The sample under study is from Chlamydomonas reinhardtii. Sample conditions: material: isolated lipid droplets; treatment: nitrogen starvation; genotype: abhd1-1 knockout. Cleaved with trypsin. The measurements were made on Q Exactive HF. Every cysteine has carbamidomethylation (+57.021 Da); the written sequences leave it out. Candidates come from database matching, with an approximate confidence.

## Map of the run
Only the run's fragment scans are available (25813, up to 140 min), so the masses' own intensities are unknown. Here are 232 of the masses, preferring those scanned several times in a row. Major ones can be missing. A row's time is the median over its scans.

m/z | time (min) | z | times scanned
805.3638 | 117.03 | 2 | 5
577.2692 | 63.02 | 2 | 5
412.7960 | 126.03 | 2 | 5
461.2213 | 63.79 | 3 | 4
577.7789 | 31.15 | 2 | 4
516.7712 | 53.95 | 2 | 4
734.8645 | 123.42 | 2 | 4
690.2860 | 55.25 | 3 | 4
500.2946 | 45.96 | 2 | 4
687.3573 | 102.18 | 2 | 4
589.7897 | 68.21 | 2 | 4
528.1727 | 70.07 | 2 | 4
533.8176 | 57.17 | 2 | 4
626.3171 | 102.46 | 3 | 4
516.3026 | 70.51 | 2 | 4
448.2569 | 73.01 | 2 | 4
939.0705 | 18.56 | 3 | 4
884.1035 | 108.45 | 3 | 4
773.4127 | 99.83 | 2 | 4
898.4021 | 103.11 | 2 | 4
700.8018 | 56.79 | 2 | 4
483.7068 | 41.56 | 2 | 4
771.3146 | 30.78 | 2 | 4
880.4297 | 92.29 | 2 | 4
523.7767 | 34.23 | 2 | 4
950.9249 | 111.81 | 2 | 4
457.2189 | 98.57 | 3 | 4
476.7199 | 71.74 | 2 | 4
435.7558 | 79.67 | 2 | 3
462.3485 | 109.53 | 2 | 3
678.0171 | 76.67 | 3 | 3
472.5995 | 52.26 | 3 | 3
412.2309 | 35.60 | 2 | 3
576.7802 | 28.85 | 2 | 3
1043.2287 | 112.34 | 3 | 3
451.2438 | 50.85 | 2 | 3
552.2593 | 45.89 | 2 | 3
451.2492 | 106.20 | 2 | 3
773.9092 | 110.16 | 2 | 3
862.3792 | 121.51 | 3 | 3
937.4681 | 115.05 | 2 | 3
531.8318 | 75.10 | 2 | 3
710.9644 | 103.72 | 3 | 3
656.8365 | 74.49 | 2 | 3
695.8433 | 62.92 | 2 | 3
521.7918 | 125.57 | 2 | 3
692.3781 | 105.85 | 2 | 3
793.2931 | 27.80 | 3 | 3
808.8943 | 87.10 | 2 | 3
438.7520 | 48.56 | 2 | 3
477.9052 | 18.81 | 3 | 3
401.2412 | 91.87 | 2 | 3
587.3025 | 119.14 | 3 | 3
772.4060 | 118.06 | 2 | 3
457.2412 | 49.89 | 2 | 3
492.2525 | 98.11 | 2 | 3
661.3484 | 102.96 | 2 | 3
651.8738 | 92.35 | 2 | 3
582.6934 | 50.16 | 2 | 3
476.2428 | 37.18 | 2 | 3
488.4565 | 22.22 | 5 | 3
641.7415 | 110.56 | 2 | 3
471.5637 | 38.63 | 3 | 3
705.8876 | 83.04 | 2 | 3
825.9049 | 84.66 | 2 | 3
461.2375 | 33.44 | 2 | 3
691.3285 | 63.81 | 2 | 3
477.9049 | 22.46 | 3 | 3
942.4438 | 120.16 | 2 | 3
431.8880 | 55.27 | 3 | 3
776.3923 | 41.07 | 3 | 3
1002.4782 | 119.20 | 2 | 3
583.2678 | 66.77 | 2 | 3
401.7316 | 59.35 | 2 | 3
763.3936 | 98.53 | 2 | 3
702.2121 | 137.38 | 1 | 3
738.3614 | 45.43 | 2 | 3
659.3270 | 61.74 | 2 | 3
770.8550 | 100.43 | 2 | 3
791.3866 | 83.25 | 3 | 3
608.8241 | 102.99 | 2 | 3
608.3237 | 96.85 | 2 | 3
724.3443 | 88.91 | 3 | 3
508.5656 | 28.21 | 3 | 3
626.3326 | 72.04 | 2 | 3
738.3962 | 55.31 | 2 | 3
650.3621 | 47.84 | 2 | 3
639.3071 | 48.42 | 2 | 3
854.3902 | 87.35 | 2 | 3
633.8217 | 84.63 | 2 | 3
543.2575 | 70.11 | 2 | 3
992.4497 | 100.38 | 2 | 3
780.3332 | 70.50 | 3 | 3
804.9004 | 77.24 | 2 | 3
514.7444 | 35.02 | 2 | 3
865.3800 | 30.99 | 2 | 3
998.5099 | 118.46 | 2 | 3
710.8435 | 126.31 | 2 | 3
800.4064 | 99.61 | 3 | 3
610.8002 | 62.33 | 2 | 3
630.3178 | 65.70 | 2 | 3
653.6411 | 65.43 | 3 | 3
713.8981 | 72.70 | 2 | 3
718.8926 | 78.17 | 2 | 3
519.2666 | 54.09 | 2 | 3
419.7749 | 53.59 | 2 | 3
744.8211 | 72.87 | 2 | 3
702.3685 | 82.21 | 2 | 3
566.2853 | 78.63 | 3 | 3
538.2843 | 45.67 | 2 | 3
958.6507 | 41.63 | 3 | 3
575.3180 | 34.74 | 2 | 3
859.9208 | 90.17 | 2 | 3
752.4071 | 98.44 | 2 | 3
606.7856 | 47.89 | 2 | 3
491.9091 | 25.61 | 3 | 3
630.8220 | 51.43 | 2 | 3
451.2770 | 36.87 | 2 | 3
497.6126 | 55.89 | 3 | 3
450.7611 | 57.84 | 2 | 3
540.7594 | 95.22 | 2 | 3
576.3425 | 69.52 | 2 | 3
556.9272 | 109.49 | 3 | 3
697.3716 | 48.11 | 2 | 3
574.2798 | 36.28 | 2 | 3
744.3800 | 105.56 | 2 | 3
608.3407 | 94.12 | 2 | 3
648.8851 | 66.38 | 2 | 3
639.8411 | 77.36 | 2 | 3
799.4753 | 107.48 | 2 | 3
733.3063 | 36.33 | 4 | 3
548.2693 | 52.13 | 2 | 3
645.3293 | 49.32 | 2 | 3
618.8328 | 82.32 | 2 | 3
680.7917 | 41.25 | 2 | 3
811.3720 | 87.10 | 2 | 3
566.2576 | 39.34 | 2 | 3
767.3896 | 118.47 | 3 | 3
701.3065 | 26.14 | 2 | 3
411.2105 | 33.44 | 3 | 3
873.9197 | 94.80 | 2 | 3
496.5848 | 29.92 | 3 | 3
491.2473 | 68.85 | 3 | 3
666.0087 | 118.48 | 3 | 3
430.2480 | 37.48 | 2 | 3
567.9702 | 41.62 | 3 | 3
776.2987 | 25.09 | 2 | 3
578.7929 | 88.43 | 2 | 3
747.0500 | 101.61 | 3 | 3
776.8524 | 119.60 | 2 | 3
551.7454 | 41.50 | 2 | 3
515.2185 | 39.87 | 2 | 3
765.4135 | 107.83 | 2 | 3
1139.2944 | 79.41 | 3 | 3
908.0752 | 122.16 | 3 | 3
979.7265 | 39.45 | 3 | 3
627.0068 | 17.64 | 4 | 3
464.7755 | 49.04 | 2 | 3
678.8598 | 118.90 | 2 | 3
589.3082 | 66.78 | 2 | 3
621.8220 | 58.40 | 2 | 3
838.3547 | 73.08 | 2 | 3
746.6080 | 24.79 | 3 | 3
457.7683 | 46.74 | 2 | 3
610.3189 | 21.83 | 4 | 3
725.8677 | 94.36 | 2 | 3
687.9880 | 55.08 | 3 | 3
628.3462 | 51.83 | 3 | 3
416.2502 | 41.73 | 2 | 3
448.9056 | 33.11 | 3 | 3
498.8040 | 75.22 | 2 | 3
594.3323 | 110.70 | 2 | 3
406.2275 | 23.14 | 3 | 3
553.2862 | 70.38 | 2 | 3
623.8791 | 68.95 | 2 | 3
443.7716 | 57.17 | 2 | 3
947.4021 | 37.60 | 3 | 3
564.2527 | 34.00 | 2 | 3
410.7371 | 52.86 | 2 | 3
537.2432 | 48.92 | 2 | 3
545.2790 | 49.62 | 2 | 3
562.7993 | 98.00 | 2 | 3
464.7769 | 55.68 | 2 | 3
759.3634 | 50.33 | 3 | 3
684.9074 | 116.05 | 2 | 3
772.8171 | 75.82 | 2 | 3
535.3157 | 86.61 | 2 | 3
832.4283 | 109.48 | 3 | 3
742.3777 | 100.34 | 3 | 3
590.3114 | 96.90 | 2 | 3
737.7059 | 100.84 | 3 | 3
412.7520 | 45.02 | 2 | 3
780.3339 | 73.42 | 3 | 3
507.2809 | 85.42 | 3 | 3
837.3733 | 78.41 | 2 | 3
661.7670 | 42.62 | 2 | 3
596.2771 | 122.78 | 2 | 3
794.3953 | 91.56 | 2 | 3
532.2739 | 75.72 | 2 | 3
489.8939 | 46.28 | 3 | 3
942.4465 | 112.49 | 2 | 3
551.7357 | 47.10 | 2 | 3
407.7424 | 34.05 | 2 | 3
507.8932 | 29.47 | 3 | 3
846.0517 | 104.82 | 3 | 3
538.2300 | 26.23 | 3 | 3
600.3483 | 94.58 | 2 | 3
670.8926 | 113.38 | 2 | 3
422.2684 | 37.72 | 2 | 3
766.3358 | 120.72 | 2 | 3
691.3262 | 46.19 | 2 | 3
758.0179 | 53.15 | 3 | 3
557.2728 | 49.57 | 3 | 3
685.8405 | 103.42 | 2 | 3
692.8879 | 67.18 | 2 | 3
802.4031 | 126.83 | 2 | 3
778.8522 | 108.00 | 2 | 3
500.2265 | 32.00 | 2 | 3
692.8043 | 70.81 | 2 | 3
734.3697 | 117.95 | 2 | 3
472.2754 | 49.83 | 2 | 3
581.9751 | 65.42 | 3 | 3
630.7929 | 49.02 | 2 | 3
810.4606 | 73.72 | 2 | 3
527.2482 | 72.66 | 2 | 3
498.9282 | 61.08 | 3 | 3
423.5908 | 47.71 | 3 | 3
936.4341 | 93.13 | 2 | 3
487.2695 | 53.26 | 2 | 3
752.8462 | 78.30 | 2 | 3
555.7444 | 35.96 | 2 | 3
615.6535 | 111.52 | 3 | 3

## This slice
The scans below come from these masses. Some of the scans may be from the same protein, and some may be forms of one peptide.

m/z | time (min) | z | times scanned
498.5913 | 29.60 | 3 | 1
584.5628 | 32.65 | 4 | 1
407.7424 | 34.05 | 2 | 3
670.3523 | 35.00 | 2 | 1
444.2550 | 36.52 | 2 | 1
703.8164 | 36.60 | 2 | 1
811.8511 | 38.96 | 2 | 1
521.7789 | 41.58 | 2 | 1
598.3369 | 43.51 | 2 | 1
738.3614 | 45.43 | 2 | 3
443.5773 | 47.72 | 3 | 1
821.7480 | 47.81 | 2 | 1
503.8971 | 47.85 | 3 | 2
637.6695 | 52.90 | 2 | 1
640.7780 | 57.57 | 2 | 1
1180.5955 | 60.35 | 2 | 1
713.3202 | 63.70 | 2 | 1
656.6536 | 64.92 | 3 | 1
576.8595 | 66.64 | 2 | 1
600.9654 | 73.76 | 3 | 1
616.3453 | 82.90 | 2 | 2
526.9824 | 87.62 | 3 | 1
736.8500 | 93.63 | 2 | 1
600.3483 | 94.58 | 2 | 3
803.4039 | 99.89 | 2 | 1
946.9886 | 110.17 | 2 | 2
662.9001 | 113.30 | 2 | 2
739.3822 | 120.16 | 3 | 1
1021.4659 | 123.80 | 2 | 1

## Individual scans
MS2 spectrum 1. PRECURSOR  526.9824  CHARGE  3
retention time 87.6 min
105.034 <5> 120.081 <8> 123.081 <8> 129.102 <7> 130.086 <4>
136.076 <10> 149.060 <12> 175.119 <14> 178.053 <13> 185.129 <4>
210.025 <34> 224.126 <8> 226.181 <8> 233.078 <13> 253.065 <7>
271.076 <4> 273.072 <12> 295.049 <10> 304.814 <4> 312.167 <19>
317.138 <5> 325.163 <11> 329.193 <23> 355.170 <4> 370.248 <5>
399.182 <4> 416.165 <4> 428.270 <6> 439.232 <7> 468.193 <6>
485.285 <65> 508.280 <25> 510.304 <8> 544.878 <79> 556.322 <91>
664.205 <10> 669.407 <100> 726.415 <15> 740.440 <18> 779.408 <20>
Call: QKLIENIALAGVPGR
Reliability: almost certain
Not ruled out: none close
From: NADH:ubiquinone reductase (non-electrogenic) (CHLRE_16g691552v5, A0A2K3CWA6)
Marked peaks: 120.08 b2-H2O++, 175.12 y1, 185.13 internal IA, 312.17 y3-NH3, 329.19 y3, 370.25 b3, 485.29 y5, 556.32 y6, 669.41 y7, 726.42 b6, 740.44 y8

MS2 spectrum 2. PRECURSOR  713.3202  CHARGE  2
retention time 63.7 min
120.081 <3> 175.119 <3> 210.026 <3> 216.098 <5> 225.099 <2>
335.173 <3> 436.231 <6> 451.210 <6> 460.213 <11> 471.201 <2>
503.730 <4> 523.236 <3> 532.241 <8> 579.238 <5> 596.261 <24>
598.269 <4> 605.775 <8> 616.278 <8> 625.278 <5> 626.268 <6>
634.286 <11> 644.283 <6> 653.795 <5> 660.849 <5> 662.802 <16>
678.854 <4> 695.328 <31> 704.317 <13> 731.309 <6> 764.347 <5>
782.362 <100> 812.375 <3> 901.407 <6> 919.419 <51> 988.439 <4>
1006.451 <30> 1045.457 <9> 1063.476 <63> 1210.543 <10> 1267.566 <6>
Call: TGGFGSHSVCGGFR
Reliability: almost certain
Not ruled out: none close
Marked peaks: 120.08 imm F, 175.12 y1, 216.10 b3, 225.10 internal SH, 436.23 y4, 451.21 y8-H2O++, 460.21 y8++, 503.73 y9++, 523.24 y10-H2O++, 532.24 y10++, 579.24 y5-NH3, 596.26 y5, 605.78 y11++, 625.28 y12-H2O++, 626.27 b13++, 634.29 y12++, 644.28 b7, 653.80 y13-H2O++, 662.80 y13++, 695.33 y6, 704.32 parent-H2O++, 731.31 b8, 764.35 y7-H2O, 782.36 y7, 812.38 b9-H2O, 901.41 y8-H2O, 919.42 y8, 988.44 y9-H2O, 1006.45 y9, 1045.46 y10-H2O, 1063.48 y10, 1210.54 y11, 1267.57 y12

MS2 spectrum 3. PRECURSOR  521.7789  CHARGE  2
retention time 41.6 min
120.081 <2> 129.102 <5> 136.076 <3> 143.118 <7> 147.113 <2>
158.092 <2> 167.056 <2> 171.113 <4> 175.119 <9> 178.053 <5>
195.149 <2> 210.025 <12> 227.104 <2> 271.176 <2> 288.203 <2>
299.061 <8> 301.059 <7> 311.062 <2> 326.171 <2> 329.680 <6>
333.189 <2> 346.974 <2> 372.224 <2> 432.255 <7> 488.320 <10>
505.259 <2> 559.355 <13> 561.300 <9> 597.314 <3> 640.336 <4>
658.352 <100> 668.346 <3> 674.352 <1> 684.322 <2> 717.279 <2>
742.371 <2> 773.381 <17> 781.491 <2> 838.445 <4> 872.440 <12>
Call: GIVDPEVASR
Reliability: almost certain
Not ruled out: none close
From: FAD/NAD(P)-binding domain-containing protein (CHLRE_12g556228v5, A8JHH4)
Marked peaks: 143.12 a2, 158.09 y1-NH3, 171.11 b2, 175.12 y1, 227.10 internal PE, 326.17 internal PEV, 329.68 y6++, 333.19 y3, 432.26 y4, 561.30 y5, 640.34 y6-H2O, 658.35 y6, 773.38 y7, 872.44 y8

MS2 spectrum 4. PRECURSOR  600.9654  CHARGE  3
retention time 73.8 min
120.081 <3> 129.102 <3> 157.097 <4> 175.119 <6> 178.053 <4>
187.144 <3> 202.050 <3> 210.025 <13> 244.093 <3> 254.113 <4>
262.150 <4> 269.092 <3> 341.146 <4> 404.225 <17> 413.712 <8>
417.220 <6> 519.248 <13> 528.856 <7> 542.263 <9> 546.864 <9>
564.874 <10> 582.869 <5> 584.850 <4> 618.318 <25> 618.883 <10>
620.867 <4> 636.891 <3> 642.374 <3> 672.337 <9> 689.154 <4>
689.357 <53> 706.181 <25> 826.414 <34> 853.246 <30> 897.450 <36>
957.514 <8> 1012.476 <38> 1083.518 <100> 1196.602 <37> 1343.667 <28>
Call: PSSSVFIADAHAVDAASR
Reliability: almost certain
Not ruled out: none close
From: NADH:ubiquinone reductase (non-electrogenic) (CHLRE_16g691552v5, A0A2K3CWA6)
Marked peaks: 120.08 imm F, 157.10 a2, 175.12 y1, 254.11 b3-H2O, 262.15 y2, 341.15 b4-H2O, 404.23 y4, 413.71 y8++, 519.25 y5, 542.26 y11++, 618.32 y6, 672.34 y13++, 689.36 y7, 826.41 y8, 897.45 y9, 1012.48 y10, 1083.52 y11, 1196.60 y12, 1343.67 y13

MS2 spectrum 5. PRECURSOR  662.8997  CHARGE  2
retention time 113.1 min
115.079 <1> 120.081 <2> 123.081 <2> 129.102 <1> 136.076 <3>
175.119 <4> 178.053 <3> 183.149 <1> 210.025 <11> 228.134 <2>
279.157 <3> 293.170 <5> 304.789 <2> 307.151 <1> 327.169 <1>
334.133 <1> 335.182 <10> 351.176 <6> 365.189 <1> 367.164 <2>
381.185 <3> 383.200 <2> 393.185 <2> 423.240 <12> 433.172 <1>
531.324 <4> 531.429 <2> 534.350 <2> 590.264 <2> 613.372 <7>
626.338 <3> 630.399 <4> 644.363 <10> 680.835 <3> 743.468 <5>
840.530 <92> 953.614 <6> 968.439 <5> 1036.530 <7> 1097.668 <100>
Call: VQGSLPIVGLVSR
Reliability: almost certain
Not ruled out: none close
From: Uncharacterized protein (CHLRE_03g183400v5, A8JH83)
Marked peaks: 175.12 y1, 228.13 b2, 531.32 y5, 613.37 y12++, 630.40 y6, 840.53 y8, 953.61 y9, 1097.67 y11

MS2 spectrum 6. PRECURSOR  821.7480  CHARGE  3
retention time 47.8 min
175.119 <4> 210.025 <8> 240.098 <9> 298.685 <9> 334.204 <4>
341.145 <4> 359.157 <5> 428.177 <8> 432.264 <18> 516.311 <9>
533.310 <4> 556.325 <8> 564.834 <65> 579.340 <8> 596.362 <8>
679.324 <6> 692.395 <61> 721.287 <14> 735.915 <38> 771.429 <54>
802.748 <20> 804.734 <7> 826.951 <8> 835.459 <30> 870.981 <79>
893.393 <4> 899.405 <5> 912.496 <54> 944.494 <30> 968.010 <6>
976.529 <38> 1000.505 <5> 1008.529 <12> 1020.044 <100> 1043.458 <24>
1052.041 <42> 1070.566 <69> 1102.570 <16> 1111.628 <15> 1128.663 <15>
Call: no peptide assigned

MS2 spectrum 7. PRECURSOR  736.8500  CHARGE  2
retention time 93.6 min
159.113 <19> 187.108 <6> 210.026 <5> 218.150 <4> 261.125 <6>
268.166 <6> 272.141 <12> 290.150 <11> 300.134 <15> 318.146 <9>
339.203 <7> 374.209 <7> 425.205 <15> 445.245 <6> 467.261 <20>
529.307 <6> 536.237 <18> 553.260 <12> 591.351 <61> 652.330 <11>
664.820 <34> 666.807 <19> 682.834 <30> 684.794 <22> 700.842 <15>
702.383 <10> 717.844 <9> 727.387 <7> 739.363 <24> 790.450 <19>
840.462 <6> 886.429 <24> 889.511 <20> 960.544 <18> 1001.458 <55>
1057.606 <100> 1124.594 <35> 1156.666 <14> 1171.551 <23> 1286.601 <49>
Call: SVDGLDFSVQYDK
Reliability: almost certain
Not ruled out: none close
From: NADH:ubiquinone reductase (non-electrogenic) (CHLRE_16g691552v5, A0A2K3CWA6)
Marked peaks: 159.11 a2, 187.11 b2, 425.21 y3, 536.24 y4-NH3, 553.26 y4, 652.33 y5, 739.36 y6, 886.43 y7, 1001.46 y8, 1171.55 y10, 1286.60 y11

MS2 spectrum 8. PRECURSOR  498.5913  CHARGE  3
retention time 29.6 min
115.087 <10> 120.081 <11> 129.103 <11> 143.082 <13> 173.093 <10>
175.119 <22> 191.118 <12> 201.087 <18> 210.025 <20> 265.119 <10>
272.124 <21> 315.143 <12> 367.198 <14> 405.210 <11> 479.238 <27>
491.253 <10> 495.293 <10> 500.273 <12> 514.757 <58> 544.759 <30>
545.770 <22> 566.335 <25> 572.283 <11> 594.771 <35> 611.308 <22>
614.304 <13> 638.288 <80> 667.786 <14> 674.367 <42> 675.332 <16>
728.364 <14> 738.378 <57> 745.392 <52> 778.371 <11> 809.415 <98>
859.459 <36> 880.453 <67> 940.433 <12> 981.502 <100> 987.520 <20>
Call: AAAEAVTAAGDAKYGK
Reliability: almost certain
Not ruled out: none close
From: Uncharacterized protein (CHLRE_24g755497v5, A0A2K3CN34)
Marked peaks: 115.09 a2, 129.10 y1-H2O, 143.08 b2, 272.12 internal AAE, 367.20 y3, 405.21 y8++, 491.25 y10++, 495.29 y4, 566.34 y5, 738.38 y7, 809.42 y8, 880.45 y9, 981.50 y10

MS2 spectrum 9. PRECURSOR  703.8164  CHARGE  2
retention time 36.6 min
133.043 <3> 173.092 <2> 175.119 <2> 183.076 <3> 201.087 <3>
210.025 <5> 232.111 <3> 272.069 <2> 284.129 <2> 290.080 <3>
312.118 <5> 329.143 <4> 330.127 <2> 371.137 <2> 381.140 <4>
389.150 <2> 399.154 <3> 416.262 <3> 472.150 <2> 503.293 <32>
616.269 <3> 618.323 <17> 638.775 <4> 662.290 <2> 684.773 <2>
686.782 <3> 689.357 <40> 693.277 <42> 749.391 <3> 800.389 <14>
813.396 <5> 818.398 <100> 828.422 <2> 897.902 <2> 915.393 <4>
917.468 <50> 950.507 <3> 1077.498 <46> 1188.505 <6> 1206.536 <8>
Call: EAECVEADSGRLA
Reliability: almost certain
Not ruled out: none close
Marked peaks: 133.04 imm C(cam), 173.09 a2, 183.08 b2-H2O, 201.09 b2, 272.07 internal EC-H2O, 290.08 internal EC, 312.12 b3-H2O, 330.13 b3, 371.14 internal ECV-H2O, 389.15 internal ECV, 416.26 y4, 472.15 b4-H2O, 503.29 y5, 618.32 y6, 689.36 y7, 800.39 y8-H2O, 818.40 y8, 917.47 y9, 1077.50 y10, 1206.54 y11

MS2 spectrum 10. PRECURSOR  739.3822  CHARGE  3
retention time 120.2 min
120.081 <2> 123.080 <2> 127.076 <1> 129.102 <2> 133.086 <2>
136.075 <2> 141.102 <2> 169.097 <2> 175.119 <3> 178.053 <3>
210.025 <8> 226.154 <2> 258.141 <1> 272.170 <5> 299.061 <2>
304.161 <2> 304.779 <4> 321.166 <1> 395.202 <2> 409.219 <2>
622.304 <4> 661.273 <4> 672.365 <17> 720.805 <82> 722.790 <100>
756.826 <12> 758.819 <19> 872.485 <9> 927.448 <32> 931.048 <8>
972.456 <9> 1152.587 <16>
Call: NHM[Dioxidation]VFTPLLASTTVGTLEPR
Reliability: about even
Not ruled out: none close
From: NADH:ubiquinone reductase (non-electrogenic) (CHLRE_16g691552v5, A0A2K3CWA6), if the peptide is right
Marked peaks: 120.08 imm F, 175.12 y1, 272.17 y2, 622.30 b11++, 661.27 b5, 672.37 y6, 872.49 y8, 972.46 b8

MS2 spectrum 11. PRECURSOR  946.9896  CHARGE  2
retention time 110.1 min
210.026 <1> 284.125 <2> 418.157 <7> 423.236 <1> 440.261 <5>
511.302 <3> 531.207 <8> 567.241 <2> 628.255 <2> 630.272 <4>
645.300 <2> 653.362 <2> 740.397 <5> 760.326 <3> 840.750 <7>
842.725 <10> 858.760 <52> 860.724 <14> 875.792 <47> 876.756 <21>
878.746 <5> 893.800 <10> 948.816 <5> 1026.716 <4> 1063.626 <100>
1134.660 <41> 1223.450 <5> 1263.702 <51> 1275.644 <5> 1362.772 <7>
Call: [Acetyl]-ATSNDVEAPLLSAAAPAPR
Reliability: highly likely
Not ruled out: none close
From: Uncharacterized protein (CHLRE_02g107550v5, A8I3U7)
Marked peaks: 284.13 b3-H2O, 418.16 internal TSND, 423.24 y4-NH3, 440.26 y4, 511.30 y5, 531.21 b5, 630.27 b6, 740.40 y8, 1063.63 y11, 1134.66 y12, 1263.70 y13, 1362.77 y14

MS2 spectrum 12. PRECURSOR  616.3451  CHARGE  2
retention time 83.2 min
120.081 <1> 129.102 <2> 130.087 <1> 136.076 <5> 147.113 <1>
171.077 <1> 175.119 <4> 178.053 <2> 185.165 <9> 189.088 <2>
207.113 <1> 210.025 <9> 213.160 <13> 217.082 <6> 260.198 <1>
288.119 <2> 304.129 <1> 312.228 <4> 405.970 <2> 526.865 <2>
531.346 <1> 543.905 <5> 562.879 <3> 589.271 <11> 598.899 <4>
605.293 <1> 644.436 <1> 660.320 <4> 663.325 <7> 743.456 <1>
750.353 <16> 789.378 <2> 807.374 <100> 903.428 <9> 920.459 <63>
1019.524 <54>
Call: LVVLGSGW[Dioxidation]AAAR
Reliability: highly likely
Not ruled out: none close
From: NADH:ubiquinone reductase (non-electrogenic) (CHLRE_16g691552v5, A0A2K3CWA6)
Marked peaks: 175.12 y1, 185.17 a2, 213.16 b2, 312.23 b3, 589.27 y5-NH3, 663.33 y6, 750.35 y7, 807.37 y8, 903.43 y9-NH3, 920.46 y9, 1019.52 y10

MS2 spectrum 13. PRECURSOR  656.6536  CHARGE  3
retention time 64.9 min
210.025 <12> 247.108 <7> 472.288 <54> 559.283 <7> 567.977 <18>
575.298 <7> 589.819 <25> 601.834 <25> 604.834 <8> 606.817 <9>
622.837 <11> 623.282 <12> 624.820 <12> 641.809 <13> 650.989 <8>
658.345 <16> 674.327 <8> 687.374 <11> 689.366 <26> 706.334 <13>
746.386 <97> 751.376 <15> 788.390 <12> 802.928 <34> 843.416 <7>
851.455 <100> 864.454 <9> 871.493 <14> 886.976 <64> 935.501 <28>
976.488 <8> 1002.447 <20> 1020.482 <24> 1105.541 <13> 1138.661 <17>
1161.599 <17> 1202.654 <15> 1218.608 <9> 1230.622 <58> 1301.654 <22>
Call: QYEADSAPAVALKATM[Oxidation]ER selected as M+1
Reliability: more likely than not
Not ruled out: none close
From: Photosystem I reaction center subunit III, chloroplastic (PSAF, P12356), if the peptide is right
Marked peaks: 559.28 y16+++, 601.83 y11++, 623.28 y5, 687.37 y6-CH4SO, 751.38 y6, 864.45 y7, 871.49 y8-CH4SO, 935.50 y8, 1138.66 y11-CH4SO, 1202.65 y11

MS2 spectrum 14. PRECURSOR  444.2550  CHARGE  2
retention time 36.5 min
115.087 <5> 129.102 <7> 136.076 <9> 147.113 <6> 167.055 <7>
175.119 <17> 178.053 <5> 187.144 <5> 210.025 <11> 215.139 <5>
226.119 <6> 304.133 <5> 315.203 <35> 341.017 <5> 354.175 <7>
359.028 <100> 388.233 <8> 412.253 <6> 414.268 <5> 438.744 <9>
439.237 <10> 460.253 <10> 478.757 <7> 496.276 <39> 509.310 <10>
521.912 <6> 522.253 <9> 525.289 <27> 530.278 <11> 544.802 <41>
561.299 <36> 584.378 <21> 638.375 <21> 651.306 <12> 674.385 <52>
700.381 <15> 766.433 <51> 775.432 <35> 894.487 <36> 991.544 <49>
Call: M[Oxidation]GVGLVPAK
Reliability: highly likely
Not ruled out: none close
From: Uncharacterized protein (CHLRE_03g183400v5, A8JH83)
Marked peaks: 129.10 y1-H2O, 147.11 y1, 304.13 b3, 315.20 y3, 412.25 parent-CH4SO++, 414.27 y4, 509.31 b6-CH4SO, 584.38 y6

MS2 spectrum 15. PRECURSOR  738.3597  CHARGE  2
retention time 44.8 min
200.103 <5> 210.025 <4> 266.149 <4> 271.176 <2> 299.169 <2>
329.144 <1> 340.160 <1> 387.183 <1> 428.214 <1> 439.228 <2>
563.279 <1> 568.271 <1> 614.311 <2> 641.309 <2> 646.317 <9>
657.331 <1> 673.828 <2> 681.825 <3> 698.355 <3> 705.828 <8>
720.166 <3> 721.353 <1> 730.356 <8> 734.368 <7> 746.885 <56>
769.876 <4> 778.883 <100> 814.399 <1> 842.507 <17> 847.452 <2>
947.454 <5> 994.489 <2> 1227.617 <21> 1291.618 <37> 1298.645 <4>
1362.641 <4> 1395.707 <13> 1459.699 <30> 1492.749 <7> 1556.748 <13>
Call: LAAAMAETAEAEAAR
Reliability: about even
Not ruled out: none close
From: Uncharacterized protein (CHLRE_10g418800v5, A0A2K3D8Z7), if the peptide is right
Marked peaks: 646.32 y6, 681.83 y14++, 947.45 y9, 1291.62 y13, 1362.64 y14

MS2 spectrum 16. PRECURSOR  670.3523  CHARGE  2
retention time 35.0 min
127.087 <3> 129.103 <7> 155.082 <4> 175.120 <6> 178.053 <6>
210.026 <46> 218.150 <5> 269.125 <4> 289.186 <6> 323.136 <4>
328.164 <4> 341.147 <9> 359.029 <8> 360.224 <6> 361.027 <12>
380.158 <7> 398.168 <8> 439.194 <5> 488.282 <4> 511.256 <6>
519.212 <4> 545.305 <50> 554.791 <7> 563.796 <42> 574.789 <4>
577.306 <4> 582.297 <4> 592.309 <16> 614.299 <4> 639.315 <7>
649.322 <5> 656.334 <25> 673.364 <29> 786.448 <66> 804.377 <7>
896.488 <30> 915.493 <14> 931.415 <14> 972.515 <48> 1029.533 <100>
Call: GVGPGGELQGGAAAAK
Reliability: almost certain
Not ruled out: none close
From: NOT2/NOT3/NOT5 C-terminal domain-containing protein (CHLRE_06g309050v5, A8IMK5)
Marked peaks: 127.09 internal GP-CO, 129.10 a2, 155.08 internal GP, 218.15 y2, 269.13 internal GPGG, 289.19 y3, 341.15 internal PGGE, 360.22 y4, 488.28 y6, 545.31 y7, 554.79 y13-H2O++, 563.80 y13++, 592.31 y14++, 656.33 y8-NH3, 673.36 y8, 786.45 y9, 915.49 y10, 972.52 y11, 1029.53 y12

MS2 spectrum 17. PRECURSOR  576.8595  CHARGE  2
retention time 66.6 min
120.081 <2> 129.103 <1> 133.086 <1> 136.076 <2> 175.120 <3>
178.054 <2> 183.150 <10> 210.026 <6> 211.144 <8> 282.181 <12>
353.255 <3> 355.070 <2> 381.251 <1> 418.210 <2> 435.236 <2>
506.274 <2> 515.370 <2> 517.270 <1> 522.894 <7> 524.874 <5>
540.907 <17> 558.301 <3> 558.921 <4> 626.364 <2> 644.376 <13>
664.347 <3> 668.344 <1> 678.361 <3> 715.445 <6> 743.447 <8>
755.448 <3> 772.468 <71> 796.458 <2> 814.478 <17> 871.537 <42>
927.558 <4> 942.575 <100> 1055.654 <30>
Call: IPAVQEIVRK
Reliability: highly likely
Not ruled out: none close
From: Uncharacterized protein (CHLRE_06g250100v5, A8HYV3)
Marked peaks: 129.10 y1-H2O, 183.15 a2, 211.14 b2, 282.18 b3, 353.26 a4, 381.25 b4, 515.37 y4, 755.45 y6-NH3, 772.47 y6, 871.54 y7, 942.58 y8

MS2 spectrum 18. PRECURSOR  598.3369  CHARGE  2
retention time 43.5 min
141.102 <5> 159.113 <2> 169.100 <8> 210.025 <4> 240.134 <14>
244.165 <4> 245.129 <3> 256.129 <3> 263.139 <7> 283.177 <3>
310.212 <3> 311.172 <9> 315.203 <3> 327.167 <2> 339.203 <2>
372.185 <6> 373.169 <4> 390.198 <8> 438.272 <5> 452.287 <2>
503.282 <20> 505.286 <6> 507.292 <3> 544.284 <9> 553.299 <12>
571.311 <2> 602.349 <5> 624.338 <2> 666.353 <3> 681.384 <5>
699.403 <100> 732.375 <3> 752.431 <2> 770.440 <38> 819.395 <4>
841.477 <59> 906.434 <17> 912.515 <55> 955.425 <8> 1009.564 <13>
Call: VSPAAAPVLQDK
Reliability: almost certain
Not ruled out: none close
From: Metaxin (CHLRE_03g177900v5, A0A2K3DXJ3)
Marked peaks: 159.11 a2, 169.10 b2-H2O, 240.13 internal PAA, 256.13 internal SPA, 310.21 internal PVL, 311.17 internal PAAA, 327.17 internal SPAA, 339.20 internal AAPV, 372.19 y3-H2O, 373.17 y3-NH3, 390.20 y3, 438.27 internal PVLQ, 503.28 y4, 505.29 y10++, 507.29 internal PAAAPV, 553.30 internal PVLQD, 602.35 y5, 699.40 y6, 752.43 y7-H2O, 770.44 y7, 841.48 y8, 912.52 y9, 1009.56 y10

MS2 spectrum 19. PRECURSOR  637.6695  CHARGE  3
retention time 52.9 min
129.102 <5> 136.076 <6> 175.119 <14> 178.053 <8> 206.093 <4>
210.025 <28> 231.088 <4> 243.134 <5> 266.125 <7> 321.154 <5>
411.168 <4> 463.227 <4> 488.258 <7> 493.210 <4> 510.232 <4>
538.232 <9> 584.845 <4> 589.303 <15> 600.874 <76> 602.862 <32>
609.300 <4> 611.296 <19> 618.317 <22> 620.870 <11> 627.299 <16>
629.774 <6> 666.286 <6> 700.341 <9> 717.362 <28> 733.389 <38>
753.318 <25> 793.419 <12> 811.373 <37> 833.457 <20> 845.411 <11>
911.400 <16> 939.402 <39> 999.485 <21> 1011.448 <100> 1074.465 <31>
Call: TGIAGLQAGAAGPQQTAQNR selected as M+1
Reliability: highly likely
Not ruled out: none close
From: NOT2/NOT3/NOT5 C-terminal domain-containing protein (CHLRE_06g309050v5, A8IMK5)
Marked peaks: 175.12 y1, 463.23 y8-NH3++, 488.26 y4, 589.30 y5, 700.34 y6-NH3, 717.36 y6, 845.41 y7, 999.49 y9

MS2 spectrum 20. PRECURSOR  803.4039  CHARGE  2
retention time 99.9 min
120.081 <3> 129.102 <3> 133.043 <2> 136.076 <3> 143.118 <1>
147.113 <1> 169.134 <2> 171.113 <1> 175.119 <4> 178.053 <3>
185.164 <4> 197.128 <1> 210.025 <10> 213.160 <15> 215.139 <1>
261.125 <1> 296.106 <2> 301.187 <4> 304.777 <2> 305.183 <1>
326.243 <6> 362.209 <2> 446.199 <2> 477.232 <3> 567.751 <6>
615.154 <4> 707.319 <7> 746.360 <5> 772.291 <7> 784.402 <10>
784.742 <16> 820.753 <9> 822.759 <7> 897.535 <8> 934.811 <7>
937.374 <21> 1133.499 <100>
Call: VLLFPVDDTEDSQK
Reliability: almost certain
Not ruled out: none close
From: UspA domain-containing protein (CHLRE_16g649650v5, A0A2K3CST4)
Marked peaks: 120.08 imm F, 129.10 y1-H2O, 147.11 y1, 169.13 internal PV-CO, 185.16 a2, 197.13 internal PV, 213.16 b2, 326.24 b3, 362.21 y3, 477.23 y4, 707.32 y6, 937.37 y8, 1133.50 y10

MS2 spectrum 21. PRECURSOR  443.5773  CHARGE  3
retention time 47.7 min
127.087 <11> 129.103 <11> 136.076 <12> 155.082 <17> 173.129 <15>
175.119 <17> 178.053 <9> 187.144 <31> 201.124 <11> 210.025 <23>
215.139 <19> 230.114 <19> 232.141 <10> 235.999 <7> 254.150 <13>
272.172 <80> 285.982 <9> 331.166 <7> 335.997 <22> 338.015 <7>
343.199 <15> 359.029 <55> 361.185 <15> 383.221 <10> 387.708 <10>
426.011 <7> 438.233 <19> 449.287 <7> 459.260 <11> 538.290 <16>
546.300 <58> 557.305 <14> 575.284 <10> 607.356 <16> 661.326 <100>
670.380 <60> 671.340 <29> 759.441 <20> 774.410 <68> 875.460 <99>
Call: GPVSLTLDGKEGR
Reliability: almost certain
Not ruled out: none close
From: FAD/NAD(P)-binding domain-containing protein (CHLRE_12g556228v5, A8JHH4)
Marked peaks: 127.09 a2, 155.08 b2, 173.13 internal SL-CO, 175.12 y1, 187.14 internal LT-CO, 201.12 internal SL, 215.14 internal LT, 232.14 y2, 254.15 b3, 331.17 y6++, 361.19 y3, 387.71 y7++, 438.23 y8++, 538.29 y10++, 546.30 y5, 661.33 y6, 774.41 y7, 875.46 y8

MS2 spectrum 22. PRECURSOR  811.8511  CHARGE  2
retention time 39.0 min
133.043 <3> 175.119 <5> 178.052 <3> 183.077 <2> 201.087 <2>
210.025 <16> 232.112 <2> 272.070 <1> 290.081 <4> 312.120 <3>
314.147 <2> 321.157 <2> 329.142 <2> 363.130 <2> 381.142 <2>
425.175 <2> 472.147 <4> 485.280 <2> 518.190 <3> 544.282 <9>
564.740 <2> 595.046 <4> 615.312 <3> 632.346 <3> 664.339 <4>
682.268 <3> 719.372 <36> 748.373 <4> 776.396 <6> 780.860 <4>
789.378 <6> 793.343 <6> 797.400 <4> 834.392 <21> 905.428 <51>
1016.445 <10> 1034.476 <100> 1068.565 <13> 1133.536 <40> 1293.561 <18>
Relative to scan 9, this peptide measures about 216.07 Da heavier. Shared peaks include that scan's b2. Shifted by that mass: that scan's y4 to 632.35 (y6 here), y5 to 719.37 (y7 here), y6 to 834.39 (y8 here), y7 to 905.43 (y9 here), y8 to 1034.48 (y10 here).
Call: EAECVEADSGRLASE
Reliability: almost certain
Not ruled out: none close
Marked peaks: 133.04 imm C(cam), 183.08 b2-H2O, 201.09 b2, 272.07 internal EC-H2O, 290.08 internal EC, 312.12 b3-H2O, 472.15 b4-H2O, 518.19 internal ECVE, 615.31 y6-NH3, 632.35 y6, 719.37 y7, 834.39 y8, 905.43 y9, 1016.45 y10-H2O, 1034.48 y10, 1133.54 y11, 1293.56 y12

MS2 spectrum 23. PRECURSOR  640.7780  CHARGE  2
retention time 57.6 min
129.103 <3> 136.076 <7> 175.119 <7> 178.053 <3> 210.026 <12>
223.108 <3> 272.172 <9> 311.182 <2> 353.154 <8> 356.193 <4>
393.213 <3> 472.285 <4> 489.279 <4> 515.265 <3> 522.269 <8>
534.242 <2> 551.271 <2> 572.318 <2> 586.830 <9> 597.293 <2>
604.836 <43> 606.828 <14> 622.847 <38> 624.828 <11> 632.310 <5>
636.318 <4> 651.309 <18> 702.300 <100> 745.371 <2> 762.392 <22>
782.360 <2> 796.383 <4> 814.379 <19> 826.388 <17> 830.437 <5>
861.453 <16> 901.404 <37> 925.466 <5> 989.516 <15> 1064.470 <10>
Call: ESYSYEFAER
Reliability: almost certain
Not ruled out: none close
From: Uncharacterized protein (CHLRE_01g035450v5, A8HM37)
Marked peaks: 136.08 imm Y, 175.12 y1, 522.27 y4, 651.31 y5, 814.38 y6, 901.40 y7, 1064.47 y8

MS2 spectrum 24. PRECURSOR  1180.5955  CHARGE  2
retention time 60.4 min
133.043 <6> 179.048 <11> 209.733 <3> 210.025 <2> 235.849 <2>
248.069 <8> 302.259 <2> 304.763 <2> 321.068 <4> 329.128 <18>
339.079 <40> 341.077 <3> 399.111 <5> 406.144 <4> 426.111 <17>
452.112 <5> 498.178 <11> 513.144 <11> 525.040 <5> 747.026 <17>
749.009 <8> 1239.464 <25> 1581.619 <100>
Call: no reliable match

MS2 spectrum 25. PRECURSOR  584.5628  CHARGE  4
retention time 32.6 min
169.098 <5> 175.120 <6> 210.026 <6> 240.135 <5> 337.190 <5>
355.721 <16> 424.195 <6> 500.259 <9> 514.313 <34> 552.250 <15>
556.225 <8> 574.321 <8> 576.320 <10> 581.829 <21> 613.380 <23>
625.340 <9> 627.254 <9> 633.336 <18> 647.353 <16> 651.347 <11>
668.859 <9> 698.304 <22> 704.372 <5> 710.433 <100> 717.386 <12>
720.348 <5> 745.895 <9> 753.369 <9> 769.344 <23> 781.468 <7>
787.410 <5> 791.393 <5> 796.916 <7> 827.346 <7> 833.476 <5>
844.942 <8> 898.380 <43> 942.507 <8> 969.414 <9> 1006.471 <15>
Call: APAPAPAAPTGPSSPTPGPRPERR
Reliability: highly likely
Not ruled out: none close
From: dihydrolipoyllysine-residue succinyltransferase (CHLRE_07g343700v5, A8ITS8)
Marked peaks: 169.10 b2, 175.12 y1, 240.14 b3, 337.19 b4, 576.32 b7, 581.83 y10++, 625.34 y11++, 647.35 b8, 668.86 y12++, 717.39 y13++, 745.90 y14++, 787.41 y15-H2O++, 844.94 y16++

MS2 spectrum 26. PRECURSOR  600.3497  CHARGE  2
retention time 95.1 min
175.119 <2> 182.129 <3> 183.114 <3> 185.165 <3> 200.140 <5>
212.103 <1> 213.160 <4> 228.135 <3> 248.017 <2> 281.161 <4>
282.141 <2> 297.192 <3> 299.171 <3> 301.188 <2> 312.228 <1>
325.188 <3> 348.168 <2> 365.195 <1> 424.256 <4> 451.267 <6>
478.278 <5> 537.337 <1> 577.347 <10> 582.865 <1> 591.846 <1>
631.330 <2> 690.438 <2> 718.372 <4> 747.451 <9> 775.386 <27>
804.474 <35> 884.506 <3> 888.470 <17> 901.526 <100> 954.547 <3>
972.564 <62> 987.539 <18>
Relative to scan 12, this peptide measures about 31.99 Da lighter. Recurring here: that scan's b2, b3 and y1. Shifted by that mass: that scan's y6 to 631.33, y8 to 775.39, y9 to 888.47, y10 to 987.54.
Call: LVVLGSGWAAAR
Reliability: almost certain
Not ruled out: none close
From: NADH:ubiquinone reductase (non-electrogenic) (CHLRE_16g691552v5, A0A2K3CWA6)
Marked peaks: 175.12 y1, 185.17 a2, 213.16 b2, 312.23 b3, 631.33 y6, 775.39 y8, 888.47 y9, 954.55 b10, 987.54 y10

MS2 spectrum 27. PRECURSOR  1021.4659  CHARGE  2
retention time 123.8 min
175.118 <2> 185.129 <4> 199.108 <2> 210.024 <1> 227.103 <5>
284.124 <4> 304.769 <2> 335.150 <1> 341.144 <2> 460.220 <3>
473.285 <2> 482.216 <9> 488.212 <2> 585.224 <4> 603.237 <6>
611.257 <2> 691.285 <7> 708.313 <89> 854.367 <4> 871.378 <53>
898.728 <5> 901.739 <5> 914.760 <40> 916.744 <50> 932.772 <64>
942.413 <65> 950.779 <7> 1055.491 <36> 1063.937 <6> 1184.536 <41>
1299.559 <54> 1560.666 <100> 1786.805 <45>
Call: LAAPEGGFDELAYPEFCR
Reliability: almost certain
Not ruled out: none close
From: Uncharacterized protein (CHLRE_03g183400v5, A8JH83)
Marked peaks: 175.12 y1, 185.13 b2, 199.11 internal PE-CO, 227.10 internal PE, 284.12 internal PEG, 335.15 y2, 341.14 internal PEGG, 482.22 y3, 488.21 internal PEGGF, 603.24 internal PEGGFD, 611.26 y4, 691.29 y5-NH3, 708.31 y5, 871.38 y6, 942.41 y7, 1055.49 y8, 1184.54 y9, 1299.56 y10, 1560.67 y13, 1786.81 y15

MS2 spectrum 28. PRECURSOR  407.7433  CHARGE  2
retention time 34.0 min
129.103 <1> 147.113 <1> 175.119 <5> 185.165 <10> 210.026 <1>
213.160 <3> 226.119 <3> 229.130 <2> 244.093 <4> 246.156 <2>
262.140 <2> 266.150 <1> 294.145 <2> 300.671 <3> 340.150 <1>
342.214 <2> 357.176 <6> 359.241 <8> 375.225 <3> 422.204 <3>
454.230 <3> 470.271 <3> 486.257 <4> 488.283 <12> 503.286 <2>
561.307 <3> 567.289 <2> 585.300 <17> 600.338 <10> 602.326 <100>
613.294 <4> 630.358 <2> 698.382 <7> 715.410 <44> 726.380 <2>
Call: VLNELAR
Reliability: almost certain
Not ruled out: none close
From: NADH:ubiquinone reductase (non-electrogenic) (CHLRE_16g691552v5, A0A2K3CWA6)
Marked peaks: 175.12 y1, 185.17 a2, 213.16 b2, 229.13 y2-NH3, 244.09 internal NE, 246.16 y2, 342.21 y3-NH3, 357.18 internal LNE, 359.24 y3, 470.27 y4-H2O, 488.28 y4, 585.30 y5-NH3, 602.33 y5, 698.38 y6-NH3, 715.41 y6

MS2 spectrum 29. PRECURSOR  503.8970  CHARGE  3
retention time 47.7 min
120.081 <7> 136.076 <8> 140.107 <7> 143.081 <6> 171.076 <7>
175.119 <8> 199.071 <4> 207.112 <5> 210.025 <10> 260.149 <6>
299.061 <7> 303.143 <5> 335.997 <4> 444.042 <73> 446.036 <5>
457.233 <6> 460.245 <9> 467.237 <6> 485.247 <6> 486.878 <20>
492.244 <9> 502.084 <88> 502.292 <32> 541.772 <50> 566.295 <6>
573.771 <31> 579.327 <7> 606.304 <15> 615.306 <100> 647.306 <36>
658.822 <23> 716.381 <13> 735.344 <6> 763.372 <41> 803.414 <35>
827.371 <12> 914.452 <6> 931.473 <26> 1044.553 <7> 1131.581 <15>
Call: unknown

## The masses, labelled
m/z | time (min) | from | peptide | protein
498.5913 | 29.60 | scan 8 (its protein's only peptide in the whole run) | AAAEAVTAAGDAKYGK | Uncharacterized protein (A0A2K3CN34) (rests on one peptide)
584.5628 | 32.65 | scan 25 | APAPAPAAPTGPSSPTPGPRPERR | dihydrolipoyllysine-residue succinyltransferase (A8ITS8)
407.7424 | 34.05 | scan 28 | VLNELAR | NADH:ubiquinone reductase (non-electrogenic) (A0A2K3CWA6)
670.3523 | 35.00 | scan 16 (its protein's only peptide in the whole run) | GVGPGGELQGGAAAAK | NOT2/NOT3/NOT5 C-terminal domain-containing protein (A8IMK5) (rests on one peptide)
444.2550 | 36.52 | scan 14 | M[Oxidation]GVGLVPAK | Uncharacterized protein (A8JH83)
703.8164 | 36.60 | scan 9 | EAECVEADSGRLA | -
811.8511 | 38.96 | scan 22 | EAECVEADSGRLASE | -
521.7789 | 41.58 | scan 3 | GIVDPEVASR | FAD/NAD(P)-binding domain-containing protein (A8JHH4)
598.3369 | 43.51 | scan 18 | VSPAAAPVLQDK | Metaxin (A0A2K3DXJ3)
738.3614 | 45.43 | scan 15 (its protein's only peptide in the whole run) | LAAAMAETAEAEAAR (only a guess) | Uncharacterized protein (A0A2K3D8Z7), if the peptide is right (rests on one peptide)
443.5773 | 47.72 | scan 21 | GPVSLTLDGKEGR | FAD/NAD(P)-binding domain-containing protein (A8JHH4)
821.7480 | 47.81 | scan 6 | no label | -
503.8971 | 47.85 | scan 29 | no label | -
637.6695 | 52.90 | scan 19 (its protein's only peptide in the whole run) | TGIAGLQAGAAGPQQTAQNR selected as M+1 | NOT2/NOT3/NOT5 C-terminal domain-containing protein (A8IMK5) (rests on one peptide)
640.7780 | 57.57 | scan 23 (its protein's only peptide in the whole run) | ESYSYEFAER | Uncharacterized protein (A8HM37) (rests on one peptide)
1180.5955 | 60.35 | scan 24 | no label | -
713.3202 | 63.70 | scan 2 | TGGFGSHSVCGGFR | -
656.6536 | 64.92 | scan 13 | QYEADSAPAVALKATM[Oxidation]ER selected as M+1 (uncertain) | PSAF, if the peptide is right
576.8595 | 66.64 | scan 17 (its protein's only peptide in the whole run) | IPAVQEIVRK | Uncharacterized protein (A8HYV3) (rests on one peptide)
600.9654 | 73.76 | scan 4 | PSSSVFIADAHAVDAASR | NADH:ubiquinone reductase (non-electrogenic) (A0A2K3CWA6)
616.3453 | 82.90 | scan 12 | LVVLGSGW[Dioxidation]AAAR | NADH:ubiquinone reductase (non-electrogenic) (A0A2K3CWA6)
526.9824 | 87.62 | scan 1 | QKLIENIALAGVPGR | NADH:ubiquinone reductase (non-electrogenic) (A0A2K3CWA6)
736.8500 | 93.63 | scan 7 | SVDGLDFSVQYDK | NADH:ubiquinone reductase (non-electrogenic) (A0A2K3CWA6)
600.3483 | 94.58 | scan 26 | LVVLGSGWAAAR | NADH:ubiquinone reductase (non-electrogenic) (A0A2K3CWA6)
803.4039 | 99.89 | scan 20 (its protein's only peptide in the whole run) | VLLFPVDDTEDSQK | UspA domain-containing protein (A0A2K3CST4) (rests on one peptide)
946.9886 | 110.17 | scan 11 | [Acetyl]-ATSNDVEAPLLSAAAPAPR | Uncharacterized protein (A8I3U7)
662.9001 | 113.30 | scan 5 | VQGSLPIVGLVSR | Uncharacterized protein (A8JH83)
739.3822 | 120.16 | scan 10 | NHM[Dioxidation]VFTPLLASTTVGTLEPR (only a guess) | NADH:ubiquinone reductase (non-electrogenic) (A0A2K3CWA6), if the peptide is right
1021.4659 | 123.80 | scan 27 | LAAPEGGFDELAYPEFCR | Uncharacterized protein (A8JH83)

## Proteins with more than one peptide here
- Scans 1, 4, 7, 12, 26 and 28: 5 peptides of NADH:ubiquinone reductase (non-electrogenic) (CHLRE_16g691552v5, A0A2K3CWA6). These scans cover residues 72-83, 137-154, 160-172, 207-221 and 452-458 of its 543 residues. Scan 10 may belong here too.
- Scans 3 and 21: 2 peptides of FAD/NAD(P)-binding domain-containing protein (CHLRE_12g556228v5, A8JHH4). These scans cover residues 47-56 and 208-220 of its 366 residues.
- Scans 5, 14 and 27: 3 peptides of Uncharacterized protein (CHLRE_03g183400v5, A8JH83). These scans cover residues 50-80 and 119-127 of its 233 residues.
- Scans 16 and 19: 2 peptides of NOT2/NOT3/NOT5 C-terminal domain-containing protein (CHLRE_06g309050v5, A8IMK5). These scans cover residues 45-64 and 487-502 of its 721 residues.